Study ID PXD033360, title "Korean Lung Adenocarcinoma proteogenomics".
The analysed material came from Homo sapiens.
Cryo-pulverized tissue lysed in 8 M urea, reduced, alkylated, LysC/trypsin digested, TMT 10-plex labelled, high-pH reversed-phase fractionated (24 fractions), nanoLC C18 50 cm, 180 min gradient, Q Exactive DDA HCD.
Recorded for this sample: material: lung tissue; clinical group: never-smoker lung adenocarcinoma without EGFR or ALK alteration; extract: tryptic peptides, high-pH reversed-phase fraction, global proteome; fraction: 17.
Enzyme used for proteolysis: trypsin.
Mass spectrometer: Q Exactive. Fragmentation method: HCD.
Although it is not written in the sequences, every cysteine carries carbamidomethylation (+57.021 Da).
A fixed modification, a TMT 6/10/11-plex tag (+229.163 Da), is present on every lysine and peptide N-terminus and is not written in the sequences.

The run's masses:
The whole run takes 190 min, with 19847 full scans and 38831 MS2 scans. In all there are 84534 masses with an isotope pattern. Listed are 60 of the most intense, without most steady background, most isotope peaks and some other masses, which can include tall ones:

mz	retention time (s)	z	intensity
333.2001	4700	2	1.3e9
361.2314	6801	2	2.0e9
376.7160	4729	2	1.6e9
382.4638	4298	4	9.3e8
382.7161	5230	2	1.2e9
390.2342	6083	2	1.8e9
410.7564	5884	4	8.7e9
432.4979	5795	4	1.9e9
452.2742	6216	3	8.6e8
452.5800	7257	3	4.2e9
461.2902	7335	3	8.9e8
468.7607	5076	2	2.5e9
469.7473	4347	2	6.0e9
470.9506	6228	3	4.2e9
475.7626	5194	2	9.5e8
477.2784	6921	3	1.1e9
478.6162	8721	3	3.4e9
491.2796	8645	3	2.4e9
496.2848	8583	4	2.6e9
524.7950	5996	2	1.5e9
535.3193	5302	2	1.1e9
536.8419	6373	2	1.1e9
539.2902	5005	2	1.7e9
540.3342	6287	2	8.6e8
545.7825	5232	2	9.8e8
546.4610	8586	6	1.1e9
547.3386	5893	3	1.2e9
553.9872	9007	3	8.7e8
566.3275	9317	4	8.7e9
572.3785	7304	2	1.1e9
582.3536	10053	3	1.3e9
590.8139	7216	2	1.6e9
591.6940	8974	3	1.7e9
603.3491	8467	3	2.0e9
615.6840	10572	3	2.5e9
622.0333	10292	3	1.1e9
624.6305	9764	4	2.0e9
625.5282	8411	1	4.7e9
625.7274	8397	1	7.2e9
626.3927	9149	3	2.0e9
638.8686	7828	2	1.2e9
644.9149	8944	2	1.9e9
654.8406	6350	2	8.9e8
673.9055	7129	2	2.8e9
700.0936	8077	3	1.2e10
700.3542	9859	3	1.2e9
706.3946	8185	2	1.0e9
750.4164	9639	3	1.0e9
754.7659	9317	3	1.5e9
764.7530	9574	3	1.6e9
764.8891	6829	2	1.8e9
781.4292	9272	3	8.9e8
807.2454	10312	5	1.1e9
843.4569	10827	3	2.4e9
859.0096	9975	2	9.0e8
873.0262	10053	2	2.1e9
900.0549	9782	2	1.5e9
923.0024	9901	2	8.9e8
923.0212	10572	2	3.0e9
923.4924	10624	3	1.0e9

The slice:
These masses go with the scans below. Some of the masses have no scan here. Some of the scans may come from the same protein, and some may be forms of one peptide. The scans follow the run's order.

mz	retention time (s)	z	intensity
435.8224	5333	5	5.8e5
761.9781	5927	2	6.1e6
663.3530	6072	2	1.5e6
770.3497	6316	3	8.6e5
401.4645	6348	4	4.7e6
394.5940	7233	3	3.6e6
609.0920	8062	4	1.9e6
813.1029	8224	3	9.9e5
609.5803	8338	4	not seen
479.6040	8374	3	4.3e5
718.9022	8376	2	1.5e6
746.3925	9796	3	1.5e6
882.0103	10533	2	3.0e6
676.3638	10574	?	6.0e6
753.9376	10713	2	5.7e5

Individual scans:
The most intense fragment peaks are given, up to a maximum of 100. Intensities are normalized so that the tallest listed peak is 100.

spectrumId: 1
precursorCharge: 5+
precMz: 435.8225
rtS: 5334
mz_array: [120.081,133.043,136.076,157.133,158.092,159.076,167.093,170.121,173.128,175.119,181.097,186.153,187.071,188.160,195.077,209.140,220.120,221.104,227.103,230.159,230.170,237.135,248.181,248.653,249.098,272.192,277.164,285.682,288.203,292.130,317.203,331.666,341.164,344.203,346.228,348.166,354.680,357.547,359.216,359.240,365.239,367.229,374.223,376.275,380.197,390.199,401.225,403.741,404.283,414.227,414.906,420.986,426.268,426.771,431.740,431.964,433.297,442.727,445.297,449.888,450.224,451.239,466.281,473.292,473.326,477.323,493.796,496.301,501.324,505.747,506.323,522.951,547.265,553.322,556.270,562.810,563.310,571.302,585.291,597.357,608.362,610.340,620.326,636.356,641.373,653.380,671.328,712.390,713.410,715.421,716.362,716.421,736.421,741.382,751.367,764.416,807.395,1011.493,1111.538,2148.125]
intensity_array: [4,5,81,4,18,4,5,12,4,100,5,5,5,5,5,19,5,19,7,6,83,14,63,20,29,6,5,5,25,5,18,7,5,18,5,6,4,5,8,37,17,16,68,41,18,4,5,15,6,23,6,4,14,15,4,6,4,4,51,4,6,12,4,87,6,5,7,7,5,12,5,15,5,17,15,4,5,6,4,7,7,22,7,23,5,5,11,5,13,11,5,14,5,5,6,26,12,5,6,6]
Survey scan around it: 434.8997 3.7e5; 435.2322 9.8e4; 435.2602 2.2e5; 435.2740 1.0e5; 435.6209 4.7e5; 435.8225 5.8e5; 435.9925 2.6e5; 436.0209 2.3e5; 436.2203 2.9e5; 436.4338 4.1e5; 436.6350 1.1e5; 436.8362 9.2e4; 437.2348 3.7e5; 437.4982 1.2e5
Marked peaks: y_1+ = 175.119, b_3+ = 473.292, cleaved tag = 230.170, immonium Y = 136.076, b_2+ = 374.223, a_3+ = 445.297, y_3+ = 359.240, b_5+ = 764.416, y_2+ = 288.203, b_4+ = 636.356, y_6+ = 610.340, y_4++ = 248.653, internal HV-CO = 209.140, y_1-NH3+ = 158.092, b_1+ = 317.203, y_5+ = 553.322, internal HV = 237.135, b_6++ = 451.239, a_4+ = 608.362, y_4+ = 496.301, y_11-CH4SO+ = 1111.538, a_5+ = 736.421, y_7+ = 741.382, internal YQ = 292.130, a_2+ = 346.228, y_5++ = 277.164, internal GE = 187.071, internal TG = 159.076, b_6-NH3++ = 442.727
Candidates: {"SGVYQHVTGEM[+15.9949]MGGHAIR": "85%"}
Source protein: Cathepsin B (CTSB, P07858)

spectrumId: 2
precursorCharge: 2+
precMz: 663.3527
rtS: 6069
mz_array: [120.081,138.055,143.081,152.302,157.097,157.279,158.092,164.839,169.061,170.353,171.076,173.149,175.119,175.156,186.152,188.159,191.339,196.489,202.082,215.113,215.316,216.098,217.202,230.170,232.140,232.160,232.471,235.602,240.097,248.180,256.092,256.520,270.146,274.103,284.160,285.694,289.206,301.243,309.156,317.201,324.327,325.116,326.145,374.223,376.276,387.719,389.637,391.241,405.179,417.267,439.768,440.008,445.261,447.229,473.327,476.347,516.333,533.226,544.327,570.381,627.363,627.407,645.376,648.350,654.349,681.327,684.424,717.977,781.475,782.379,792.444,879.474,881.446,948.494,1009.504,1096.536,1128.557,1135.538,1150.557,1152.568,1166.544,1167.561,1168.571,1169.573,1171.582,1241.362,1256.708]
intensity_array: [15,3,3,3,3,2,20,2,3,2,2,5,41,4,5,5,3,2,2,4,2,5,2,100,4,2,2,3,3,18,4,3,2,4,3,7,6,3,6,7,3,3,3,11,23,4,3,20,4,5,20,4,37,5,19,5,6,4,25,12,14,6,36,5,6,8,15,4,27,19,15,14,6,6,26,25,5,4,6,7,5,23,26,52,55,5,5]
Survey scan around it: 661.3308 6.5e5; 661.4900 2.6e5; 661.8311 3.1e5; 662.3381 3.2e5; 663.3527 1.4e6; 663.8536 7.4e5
Marked peaks: cleaved tag = 230.170, y_1+ = 175.119, b_3+ = 445.261, b_5+ = 645.376, y_10+ = 1009.504, b_4+ = 544.327, y_1-NH3+ = 158.092, y_7+ = 782.379, b_6+ = 792.444, immonium F = 120.081, b_5-H2O+ = 627.363, b_7+ = 879.474, b_2+ = 374.223, y_6+ = 681.327, b_1+ = 317.201, a_4+ = 516.333, y_8+ = 881.446, b_8-H2O+ = 948.494, a_1+ = 289.206, prec-H2O++ = 654.349, y_4+ = 447.229, a_3+ = 417.267, y_2+ = 232.140, y_2-NH3+ = 215.113
Candidates: {"SGAVTFSSQGR": "99%"}
Source protein: WD repeat and HMG-box DNA-binding protein 1 (WDHD1, O75717)

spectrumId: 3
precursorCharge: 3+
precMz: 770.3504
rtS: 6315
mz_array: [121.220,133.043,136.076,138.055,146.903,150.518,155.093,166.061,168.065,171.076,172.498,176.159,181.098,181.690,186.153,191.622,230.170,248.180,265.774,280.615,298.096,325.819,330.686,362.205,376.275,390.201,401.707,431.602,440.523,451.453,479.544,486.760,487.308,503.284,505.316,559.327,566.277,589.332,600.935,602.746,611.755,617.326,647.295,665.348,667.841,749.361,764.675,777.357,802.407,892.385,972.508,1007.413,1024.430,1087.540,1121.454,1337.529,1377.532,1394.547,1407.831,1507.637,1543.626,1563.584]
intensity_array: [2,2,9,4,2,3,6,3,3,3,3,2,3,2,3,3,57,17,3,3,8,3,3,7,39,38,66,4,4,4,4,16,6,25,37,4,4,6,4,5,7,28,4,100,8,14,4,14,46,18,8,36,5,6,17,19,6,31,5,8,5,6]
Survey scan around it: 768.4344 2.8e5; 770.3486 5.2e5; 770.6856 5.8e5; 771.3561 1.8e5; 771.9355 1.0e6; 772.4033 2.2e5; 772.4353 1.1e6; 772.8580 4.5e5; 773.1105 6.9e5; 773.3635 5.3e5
Marked peaks: y_3+ = 665.348, y_4++ = 401.707, cleaved tag = 230.170, y_4+ = 802.407, y_1+ = 376.275, b_1+ = 390.201, y_2+ = 505.316, b_6+ = 1007.413, b_10+ = 1394.547, b_3+ = 617.326, b_2+ = 503.284, b_9+ = 1337.529, b_5+ = 892.385, b_7+ = 1121.454, y_6++ = 486.760, b_4+ = 777.357, a_4+ = 749.361, b_11+ = 1507.637, y_6+ = 972.508, internal HC = 298.096, a_1+ = 362.205, y_2-H2O+ = 487.308, b_10-NH3+ = 1377.532, y_7+ = 1087.540, a_3+ = 589.332, prec-NH3+++ = 764.675, immonium C(cam) = 133.043
Candidates: {"CLNCN[+0.9840]DNTDGIHCEK": "99%"}
Source protein: Laminin subunit gamma-2 (LAMC2, Q13753)

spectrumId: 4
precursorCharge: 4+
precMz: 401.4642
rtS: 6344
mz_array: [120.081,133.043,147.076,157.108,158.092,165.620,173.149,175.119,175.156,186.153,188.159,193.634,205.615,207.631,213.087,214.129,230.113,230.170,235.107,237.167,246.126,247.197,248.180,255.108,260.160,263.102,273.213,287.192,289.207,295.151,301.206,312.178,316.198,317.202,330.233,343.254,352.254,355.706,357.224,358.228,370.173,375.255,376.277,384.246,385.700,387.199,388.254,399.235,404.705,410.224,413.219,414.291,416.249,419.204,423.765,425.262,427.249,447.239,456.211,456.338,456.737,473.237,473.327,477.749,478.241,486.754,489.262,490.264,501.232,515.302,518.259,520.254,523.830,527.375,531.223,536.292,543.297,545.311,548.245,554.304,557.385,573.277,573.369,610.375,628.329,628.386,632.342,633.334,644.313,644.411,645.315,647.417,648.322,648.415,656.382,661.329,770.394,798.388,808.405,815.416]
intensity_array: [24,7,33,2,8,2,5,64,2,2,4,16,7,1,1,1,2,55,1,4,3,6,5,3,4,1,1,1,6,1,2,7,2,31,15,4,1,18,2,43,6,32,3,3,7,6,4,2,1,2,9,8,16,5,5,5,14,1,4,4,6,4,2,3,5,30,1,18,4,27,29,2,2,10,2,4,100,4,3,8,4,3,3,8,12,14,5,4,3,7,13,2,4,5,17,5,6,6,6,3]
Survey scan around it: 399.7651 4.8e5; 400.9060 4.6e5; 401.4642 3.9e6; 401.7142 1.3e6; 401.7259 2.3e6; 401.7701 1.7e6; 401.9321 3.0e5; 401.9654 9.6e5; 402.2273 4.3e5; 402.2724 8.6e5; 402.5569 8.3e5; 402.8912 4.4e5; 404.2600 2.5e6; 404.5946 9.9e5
Marked peaks: y_8++ = 543.297, y_1+ = 175.119, cleaved tag = 230.170, b_1+ = 358.228, y_7++ = 486.754, b_2+ = 518.259, immonium F = 120.081, a_2+ = 490.264, y_5++ = 355.706, a_1+ = 330.233, y_6++ = 413.219, y_1-NH3+ = 158.092, y_4+ = 554.304, immonium C(cam) = 133.043, y_2+ = 312.178, y_6-NH3+ = 808.405, y_7-NH3++ = 478.241, y_3+ = 425.262, internal FDR = 419.204, y_4-H2O+ = 536.292, b_2-NH3+ = 501.232, y_7-H2O++ = 477.749, internal FDRE = 548.245, internal REL = 399.235, y_1-H2O+ = 157.108, y_2-NH3+ = 295.151, y_6-NH3++ = 404.705, internal FD-CO = 235.107, internal FD = 263.102
Candidates: {"QCIFDRELHR": "99%"}
Source protein: Laminin subunit gamma-2 (LAMC2, Q13753)

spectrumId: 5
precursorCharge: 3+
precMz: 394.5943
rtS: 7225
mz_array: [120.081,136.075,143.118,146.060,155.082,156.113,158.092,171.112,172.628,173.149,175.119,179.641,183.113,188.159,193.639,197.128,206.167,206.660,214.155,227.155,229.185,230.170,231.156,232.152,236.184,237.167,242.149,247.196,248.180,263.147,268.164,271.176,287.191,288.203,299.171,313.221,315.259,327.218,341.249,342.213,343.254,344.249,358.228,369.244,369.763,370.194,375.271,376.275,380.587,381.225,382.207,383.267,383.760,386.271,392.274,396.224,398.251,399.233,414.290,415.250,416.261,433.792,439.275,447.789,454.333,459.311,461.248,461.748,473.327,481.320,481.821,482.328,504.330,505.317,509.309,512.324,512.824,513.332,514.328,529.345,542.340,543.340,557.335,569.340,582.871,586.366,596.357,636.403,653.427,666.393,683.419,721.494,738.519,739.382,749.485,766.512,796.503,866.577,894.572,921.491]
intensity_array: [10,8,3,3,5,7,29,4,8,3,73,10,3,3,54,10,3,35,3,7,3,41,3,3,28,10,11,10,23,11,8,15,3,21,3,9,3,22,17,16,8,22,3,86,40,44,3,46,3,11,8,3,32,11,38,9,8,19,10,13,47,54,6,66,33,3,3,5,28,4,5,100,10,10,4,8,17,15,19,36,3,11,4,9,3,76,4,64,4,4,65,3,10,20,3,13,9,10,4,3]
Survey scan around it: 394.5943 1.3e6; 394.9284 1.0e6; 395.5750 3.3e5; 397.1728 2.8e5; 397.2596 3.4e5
Marked peaks: b_2-NH3+ = 482.328, y_5+ = 586.366, y_1+ = 175.119, b_6++ = 447.789, y_6+ = 683.419, b_4-NH3+ = 636.403, b_1++ = 193.639, y_3+ = 416.261, cleaved tag = 230.170, y_4+ = 529.345, b_5++ = 383.760, y_1-NH3+ = 158.092, b_4++ = 327.218, y_2+ = 288.203, y_3-NH3+ = 399.233, y_6++ = 342.213, y_2-NH3+ = 271.176, b_5+ = 766.512, internal LQ = 242.149, b_1+ = 386.271, a_5+ = 738.519, b_7++ = 504.330, a_6+ = 866.577, internal PGLQ = 396.224, y_7+ = 796.503, y_5-NH3+ = 569.340, internal LPG = 268.164, y_3-H2O+ = 398.251, b_6-NH3++ = 439.275, internal PG = 155.082, internal GL = 171.112, y_6-NH3+ = 666.393, internal PGLQL = 509.309, b_4+ = 653.427, b_6+ = 894.572, internal GLQ = 299.171, internal GL-CO = 143.118, b_5-NH3+ = 749.485, internal LQ-CO = 214.155
Candidates: {"RLPGLQLR": "99%"}
Source protein: Galactose-3-O-sulfotransferase 4 (GAL3ST4, Q96RP7)

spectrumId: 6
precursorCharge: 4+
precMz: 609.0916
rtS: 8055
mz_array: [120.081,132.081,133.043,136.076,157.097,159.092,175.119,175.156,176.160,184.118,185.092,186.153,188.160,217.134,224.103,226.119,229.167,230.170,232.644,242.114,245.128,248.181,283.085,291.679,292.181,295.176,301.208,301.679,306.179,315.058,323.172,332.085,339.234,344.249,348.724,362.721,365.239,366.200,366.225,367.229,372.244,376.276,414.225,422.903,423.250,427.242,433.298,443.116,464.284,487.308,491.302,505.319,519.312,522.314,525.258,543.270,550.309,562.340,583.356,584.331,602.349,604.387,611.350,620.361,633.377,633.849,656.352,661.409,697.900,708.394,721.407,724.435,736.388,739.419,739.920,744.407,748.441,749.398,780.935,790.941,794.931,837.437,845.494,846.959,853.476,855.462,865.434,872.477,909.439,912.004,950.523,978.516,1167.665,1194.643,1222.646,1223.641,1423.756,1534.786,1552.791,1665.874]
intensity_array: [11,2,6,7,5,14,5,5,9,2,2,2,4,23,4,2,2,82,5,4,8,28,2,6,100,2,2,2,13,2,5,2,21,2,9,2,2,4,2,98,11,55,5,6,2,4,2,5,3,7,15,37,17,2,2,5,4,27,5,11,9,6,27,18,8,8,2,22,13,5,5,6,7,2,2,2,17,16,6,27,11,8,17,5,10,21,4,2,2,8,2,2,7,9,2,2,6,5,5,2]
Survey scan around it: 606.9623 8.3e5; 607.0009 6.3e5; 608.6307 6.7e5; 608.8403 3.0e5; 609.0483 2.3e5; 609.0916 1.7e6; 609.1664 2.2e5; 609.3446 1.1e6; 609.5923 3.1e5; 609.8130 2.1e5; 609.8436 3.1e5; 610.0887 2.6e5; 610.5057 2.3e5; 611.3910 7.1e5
Marked peaks: b_1+ = 367.229, cleaved tag = 230.170, y_1+ = 376.276, y_2+ = 505.319, y_12++ = 790.941, b_3+ = 611.350, internal PF-CO = 217.134, y_4+ = 661.409, a_1+ = 339.234, y_13++ = 855.462, y_5+ = 748.441, y_6+ = 845.494, immonium W = 159.092, b_3++ = 306.179, y_11++ = 697.900, immonium F = 120.081, y_9++ = 584.331, b_11++ = 794.931, b_5+ = 853.476, internal PF = 245.128, b_8++ = 633.849, y_14++ = 912.004, y_9+ = 1167.665, y_2-H2O+ = 487.308, y_3+ = 604.387, b_8+++ = 422.903, b_4+ = 724.435, internal PPQ = 323.172, internal WAR = 414.225, a_3+ = 583.356, internal EWAR = 543.270, internal GV = 157.097, b_2++ = 232.644, b_5++ = 427.242, internal PSG = 242.114, internal PSG-H2O = 224.103, b_2+ = 464.284, internal PS = 185.092, b_4++ = 362.721, y_6++ = 423.250, b_1++ = 184.118, internal PQ = 226.119
Candidates: {"HPFIEWARPPQPSGVEK": "99%"}
Source protein: Sulfotransferase 1C2 (SULT1C2, O00338)

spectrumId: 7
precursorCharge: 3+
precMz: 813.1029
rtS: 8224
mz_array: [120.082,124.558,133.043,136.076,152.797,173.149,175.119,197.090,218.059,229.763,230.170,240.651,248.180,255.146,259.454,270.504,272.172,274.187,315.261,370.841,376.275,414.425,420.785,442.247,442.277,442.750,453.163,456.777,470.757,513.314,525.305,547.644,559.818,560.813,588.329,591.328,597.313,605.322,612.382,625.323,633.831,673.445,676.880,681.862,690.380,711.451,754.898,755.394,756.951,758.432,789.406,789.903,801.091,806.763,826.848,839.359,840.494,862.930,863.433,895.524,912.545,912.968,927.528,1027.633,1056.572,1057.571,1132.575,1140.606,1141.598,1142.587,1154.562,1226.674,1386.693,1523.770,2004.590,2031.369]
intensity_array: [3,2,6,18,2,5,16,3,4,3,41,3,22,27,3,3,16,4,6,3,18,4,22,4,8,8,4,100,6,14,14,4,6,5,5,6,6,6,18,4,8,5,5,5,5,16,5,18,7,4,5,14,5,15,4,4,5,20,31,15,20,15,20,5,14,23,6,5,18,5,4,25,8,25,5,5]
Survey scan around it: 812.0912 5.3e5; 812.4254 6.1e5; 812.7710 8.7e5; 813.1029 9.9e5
Marked peaks: b_6++ = 456.777, cleaved tag = 230.170, b_13++ isotope = 863.433, y_2-NH3+ = 255.146, y_14+ = 1523.770, y_12+ = 1226.674, y_10+ isotope = 1057.571, b_13++ = 862.930, b_6+ = 912.545, y_9+ = 927.528, b_11++ isotope = 755.394, y_6+ = 612.382, y_2+ = 272.172, y_7+ = 711.451, y_1+ = 175.119, b_6-NH3+ = 895.524, prec-NH3+++ = 806.763, b_12-NH3++ = 789.903, b_7++ = 525.305, y_10+ = 1056.572, y_5+ = 513.314, y_4+ = 442.277, b_9++ = 633.831, y_13+ = 1386.693, immonium C(cam) = 133.043, b_8++ = 605.322, a_1+ = 315.261, b_12-H2O++ = 789.406, b_11++ = 754.898, b_10++ = 690.380, y_8+ = 840.494, b_10-NH3++ = 681.862, b_9-NH3++ = 625.323, internal CG = 218.059
Candidates: {"ILRGQDHCGIESEVVAGIPR isolated at M+2": "90%"}
Source protein: Cathepsin B (CTSB, P07858)

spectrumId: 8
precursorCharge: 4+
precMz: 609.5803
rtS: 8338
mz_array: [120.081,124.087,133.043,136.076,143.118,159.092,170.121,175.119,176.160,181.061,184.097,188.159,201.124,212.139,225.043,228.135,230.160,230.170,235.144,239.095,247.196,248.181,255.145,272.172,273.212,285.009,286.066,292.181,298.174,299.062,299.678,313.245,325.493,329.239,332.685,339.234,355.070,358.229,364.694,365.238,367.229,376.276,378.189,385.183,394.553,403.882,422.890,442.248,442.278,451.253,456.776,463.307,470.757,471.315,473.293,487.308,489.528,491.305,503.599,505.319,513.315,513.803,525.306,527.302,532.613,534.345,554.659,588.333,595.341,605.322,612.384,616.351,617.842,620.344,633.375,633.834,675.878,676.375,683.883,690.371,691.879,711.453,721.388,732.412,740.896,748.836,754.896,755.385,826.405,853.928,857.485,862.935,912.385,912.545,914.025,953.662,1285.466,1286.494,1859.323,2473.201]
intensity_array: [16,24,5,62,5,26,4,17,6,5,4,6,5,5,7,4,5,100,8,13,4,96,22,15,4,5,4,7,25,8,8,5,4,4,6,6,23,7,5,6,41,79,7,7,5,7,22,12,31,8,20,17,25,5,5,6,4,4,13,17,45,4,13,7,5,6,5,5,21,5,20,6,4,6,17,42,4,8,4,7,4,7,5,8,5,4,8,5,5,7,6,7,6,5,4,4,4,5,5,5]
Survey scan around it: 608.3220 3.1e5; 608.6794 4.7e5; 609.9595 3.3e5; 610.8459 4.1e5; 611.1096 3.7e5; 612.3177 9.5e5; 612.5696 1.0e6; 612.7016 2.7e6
Marked peaks: cleaved tag = 230.170, y_5+ = 513.315, b_9++ = 633.834, y_4+ = 442.278, y_2-NH3+ = 255.145, b_9+++ = 422.890, y_6+ = 612.384, b_6++ = 456.776, y_1+ = 175.119, y_2+ = 272.172, b_7++ = 525.306, b_11+++ = 503.599, b_11++ = 754.896, b_13++ = 862.935, y_7+ = 711.453, b_13-H2O++ = 853.928, b_8+++ = 403.882, b_10++ = 690.371, immonium C(cam) = 133.043, b_8++ = 605.322, b_12+++ = 532.613, b_6+ = 912.545, internal VAG = 228.135
Candidates: {"ILRGQDHCGIESEVVAGIPR": "99%"}
Source protein: Cathepsin B (CTSB, P07858)

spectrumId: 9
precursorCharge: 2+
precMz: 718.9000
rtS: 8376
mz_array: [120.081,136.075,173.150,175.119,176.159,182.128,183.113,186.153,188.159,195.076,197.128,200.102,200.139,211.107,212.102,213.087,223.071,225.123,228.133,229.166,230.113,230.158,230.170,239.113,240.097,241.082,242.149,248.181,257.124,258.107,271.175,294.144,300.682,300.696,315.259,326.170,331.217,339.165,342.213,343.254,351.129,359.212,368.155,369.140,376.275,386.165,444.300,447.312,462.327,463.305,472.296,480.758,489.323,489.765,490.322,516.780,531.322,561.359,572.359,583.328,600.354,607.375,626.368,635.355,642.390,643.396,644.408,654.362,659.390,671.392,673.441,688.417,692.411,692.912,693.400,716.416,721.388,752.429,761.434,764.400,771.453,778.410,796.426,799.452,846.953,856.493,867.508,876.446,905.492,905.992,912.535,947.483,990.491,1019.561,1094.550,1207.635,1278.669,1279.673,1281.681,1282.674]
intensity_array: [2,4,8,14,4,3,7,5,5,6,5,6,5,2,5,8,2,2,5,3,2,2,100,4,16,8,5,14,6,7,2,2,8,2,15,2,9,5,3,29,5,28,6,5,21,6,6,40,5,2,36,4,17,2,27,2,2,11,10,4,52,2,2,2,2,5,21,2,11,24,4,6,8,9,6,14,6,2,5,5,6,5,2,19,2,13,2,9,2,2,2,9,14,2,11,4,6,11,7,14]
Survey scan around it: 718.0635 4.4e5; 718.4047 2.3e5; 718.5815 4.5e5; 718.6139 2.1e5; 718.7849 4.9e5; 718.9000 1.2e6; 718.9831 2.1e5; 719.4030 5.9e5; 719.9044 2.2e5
Marked peaks: cleaved tag = 230.170, y_2+ = 447.312, b_1+ = 343.254, b_2+ = 490.322, y_1+ = 376.275, a_1+ = 315.259, b_7+ = 990.491, y_5+ = 716.416, y_8+ = 1094.550, b_3+ = 561.359, y_4+ = 659.390, y_7+ = 947.483, y_6+ = 876.446, b_4+ = 721.388, a_2+ = 462.327, b_5+ = 778.410, immonium F = 120.081
Candidates: {"LFACGPDAK": "99%"}
Source protein: Ferroportin (SLC40A1, Q9NP59)

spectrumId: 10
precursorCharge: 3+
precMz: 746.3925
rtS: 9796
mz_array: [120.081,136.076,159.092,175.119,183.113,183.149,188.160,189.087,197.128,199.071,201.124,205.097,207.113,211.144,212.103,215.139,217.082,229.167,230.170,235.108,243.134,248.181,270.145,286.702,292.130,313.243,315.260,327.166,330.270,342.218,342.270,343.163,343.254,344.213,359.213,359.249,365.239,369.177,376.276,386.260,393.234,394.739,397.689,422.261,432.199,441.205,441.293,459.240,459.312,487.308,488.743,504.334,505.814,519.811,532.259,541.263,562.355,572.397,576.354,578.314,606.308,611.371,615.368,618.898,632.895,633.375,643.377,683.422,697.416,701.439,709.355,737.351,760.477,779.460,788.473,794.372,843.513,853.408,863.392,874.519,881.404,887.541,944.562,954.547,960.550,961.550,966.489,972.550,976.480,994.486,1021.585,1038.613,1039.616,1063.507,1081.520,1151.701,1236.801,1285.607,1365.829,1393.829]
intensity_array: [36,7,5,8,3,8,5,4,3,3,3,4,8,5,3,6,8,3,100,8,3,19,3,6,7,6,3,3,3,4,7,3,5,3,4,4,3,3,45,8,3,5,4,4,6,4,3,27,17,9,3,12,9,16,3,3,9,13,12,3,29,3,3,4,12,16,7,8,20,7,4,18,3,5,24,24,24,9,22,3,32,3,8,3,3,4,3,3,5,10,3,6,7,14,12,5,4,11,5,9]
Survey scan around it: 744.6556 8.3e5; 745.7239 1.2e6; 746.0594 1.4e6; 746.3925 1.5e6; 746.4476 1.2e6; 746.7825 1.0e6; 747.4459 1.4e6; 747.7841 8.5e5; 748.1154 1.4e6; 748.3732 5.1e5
Marked peaks: cleaved tag = 230.170, y_1+ = 376.276, immonium F = 120.081, b_6+ = 881.404, b_3+ = 606.308, b_2+ = 459.240, b_5+ = 794.372, y_5-CH4SO+ = 788.473, b_6-H2O+ = 863.392, b_4+ = 737.351, y_2-CH4SO+ = 459.312, b_8-H2O+ = 1063.507, y_3-CH4SO+ = 572.397, b_8+ = 1081.520, b_10+ = 1285.607, b_7+ = 994.486, a_6+ = 853.408, y_7-CH4SO+ = 944.562, internal SFG = 292.130, y_4-CH4SO+ = 701.439, b_7-H2O+ = 976.480, y_1-NH3+ = 359.249, a_4+ = 709.355, y_8++ = 578.314, a_7+ = 966.489, y_6-CH4SO+ = 887.541, b_1+ = 344.213
Candidates: {"NDFMGSLSFGVSELM[+15.9949]K isolated at M+1": "90%"}
Source protein: Protein kinase C alpha type (PRKCA, P17252)

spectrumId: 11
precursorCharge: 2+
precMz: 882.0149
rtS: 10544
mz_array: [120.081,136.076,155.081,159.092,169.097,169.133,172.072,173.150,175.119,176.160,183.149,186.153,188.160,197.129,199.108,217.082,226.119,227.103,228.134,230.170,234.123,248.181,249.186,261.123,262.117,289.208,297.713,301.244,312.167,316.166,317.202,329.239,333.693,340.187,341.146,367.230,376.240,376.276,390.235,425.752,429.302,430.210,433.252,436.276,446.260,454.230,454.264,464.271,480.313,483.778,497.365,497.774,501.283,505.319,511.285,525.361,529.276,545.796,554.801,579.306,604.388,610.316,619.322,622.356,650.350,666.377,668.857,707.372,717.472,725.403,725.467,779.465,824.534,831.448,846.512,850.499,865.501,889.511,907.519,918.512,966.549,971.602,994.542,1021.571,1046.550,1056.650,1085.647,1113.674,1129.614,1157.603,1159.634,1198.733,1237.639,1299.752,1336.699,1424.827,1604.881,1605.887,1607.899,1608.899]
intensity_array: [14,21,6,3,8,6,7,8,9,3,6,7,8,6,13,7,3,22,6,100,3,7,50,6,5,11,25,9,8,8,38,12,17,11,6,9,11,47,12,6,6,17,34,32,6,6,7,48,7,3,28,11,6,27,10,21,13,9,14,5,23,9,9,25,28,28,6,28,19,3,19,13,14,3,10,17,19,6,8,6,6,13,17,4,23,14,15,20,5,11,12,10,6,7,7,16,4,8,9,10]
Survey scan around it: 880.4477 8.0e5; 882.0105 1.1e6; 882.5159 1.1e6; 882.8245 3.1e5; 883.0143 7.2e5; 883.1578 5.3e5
Marked peaks: cleaved tag = 230.170, b_2+ = 464.271, y_1+ = 376.276, b_1+ = 317.202, a_2+ = 436.276, b_4+ = 707.372, b_3+ = 650.350, y_2+ = 505.319, a_3+ = 622.356, b_7+ = 1046.550, y_3+ = 604.388, y_8+ = 1113.674, y_4+ = 717.472, y_7+ = 1056.650, immonium F = 120.081, b_8+ = 1159.634, internal PLE = 340.187, a_1+ = 289.208, y_5+ = 846.512, y_9+ = 1299.752, b_2-H2O+ = 446.260, immonium W = 159.092
Candidates: {"SFWGPLELVEK": "99%"}
Source protein: Isoform 2 of Protein RUFY3 (RUFY3, Q7L099-2) (or a close relative)

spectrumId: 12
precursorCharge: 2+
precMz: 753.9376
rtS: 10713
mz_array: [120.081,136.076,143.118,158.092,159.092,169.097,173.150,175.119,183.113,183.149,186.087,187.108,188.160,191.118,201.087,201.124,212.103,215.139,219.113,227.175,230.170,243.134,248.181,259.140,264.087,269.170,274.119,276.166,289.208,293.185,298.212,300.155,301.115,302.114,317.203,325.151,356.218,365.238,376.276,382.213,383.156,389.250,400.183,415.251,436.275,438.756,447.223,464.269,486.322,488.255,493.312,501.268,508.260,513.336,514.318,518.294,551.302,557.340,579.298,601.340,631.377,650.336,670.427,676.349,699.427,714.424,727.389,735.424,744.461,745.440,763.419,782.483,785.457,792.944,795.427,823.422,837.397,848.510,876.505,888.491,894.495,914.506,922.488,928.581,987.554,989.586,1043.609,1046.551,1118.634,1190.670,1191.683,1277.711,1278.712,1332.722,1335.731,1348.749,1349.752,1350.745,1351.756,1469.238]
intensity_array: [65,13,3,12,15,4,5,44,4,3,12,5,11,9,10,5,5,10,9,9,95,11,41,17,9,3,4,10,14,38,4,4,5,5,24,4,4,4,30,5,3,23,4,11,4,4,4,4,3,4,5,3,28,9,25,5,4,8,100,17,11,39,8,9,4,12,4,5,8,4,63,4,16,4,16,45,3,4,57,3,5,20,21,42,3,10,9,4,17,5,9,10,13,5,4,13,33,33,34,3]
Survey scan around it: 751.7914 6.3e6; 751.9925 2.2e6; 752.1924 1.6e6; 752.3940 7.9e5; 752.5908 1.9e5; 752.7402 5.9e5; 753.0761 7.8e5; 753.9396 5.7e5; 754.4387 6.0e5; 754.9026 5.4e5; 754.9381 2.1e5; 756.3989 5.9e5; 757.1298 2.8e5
Marked peaks: b_3+ = 579.298, cleaved tag = 230.170, immonium F = 120.081, b_5+ = 763.419, b_6+ = 876.505, y_1+ = 175.119, y_8+ = 928.581, b_4+ = 650.336, b_1+ = 317.203, y_3+ = 389.250, b_8+ = 1118.634, y_2-NH3+ = 259.140, a_1+ = 289.208, y_1-NH3+ = 158.092, internal IE = 243.134, y_5+ = 631.377, b_7+ = 989.586, internal LT = 215.139, y_2+ = 276.166, internal LL = 227.175, y_9+ = 1043.609, y_6+ = 744.461, y_4+ = 518.294, a_5+ = 735.424, y_10+ = 1190.670, b_2+ = 464.269, internal LIE = 356.218, internal ALL = 298.212, internal DAL = 300.155, a_2+ = 436.275, a_3+ = 551.302, internal FDAL = 447.223, a_6+ = 848.510, y_4-NH3+ = 501.268
Candidates: {"SFDALLIELTR": "99%"}
Source protein: Serine/threonine-protein kinase DCLK2 (DCLK2, Q8N568)

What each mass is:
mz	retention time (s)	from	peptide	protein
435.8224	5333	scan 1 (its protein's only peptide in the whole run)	SGVYQHVTGEM[+15.9949]MGGHAIR	CTSB (rests on one peptide)
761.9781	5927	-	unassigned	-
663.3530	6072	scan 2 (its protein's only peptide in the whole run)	SGAVTFSSQGR	WDHD1 (rests on one peptide)
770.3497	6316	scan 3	CLNCN[+0.9840]DNTDGIHCEK	LAMC2
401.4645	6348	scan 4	QCIFDRELHR	LAMC2
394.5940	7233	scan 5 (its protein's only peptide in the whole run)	RLPGLQLR	GAL3ST4 (rests on one peptide)
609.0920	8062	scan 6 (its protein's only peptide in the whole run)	HPFIEWARPPQPSGVEK	SULT1C2 (rests on one peptide)
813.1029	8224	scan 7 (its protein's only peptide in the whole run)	ILRGQDHCGIESEVVAGIPR isolated at M+2	CTSB (rests on one peptide)
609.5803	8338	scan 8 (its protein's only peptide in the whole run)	ILRGQDHCGIESEVVAGIPR	CTSB (rests on one peptide)
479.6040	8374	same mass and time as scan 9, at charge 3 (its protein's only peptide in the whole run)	LFACGPDAK	SLC40A1 (rests on one peptide)
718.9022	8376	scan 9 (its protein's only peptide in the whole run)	LFACGPDAK	SLC40A1 (rests on one peptide)
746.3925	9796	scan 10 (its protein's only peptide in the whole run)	NDFMGSLSFGVSELM[+15.9949]K isolated at M+1	PRKCA (rests on one peptide)
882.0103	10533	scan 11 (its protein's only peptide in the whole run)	SFWGPLELVEK	RUFY3 (or a close relative) (rests on one peptide)
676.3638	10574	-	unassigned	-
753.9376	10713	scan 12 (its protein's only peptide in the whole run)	SFDALLIELTR	DCLK2 (rests on one peptide)

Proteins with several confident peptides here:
- Scans 1, 7 and 8: 2 peptides of Cathepsin B (CTSB, P07858). These scans cover residues 264-281 and 312-331 of its 339 residues.
- Scans 3 and 4: 2 peptides of Laminin subunit gamma-2 (LAMC2, Q13753). These scans cover residues 36-45 and 53-67 of its 1193 residues.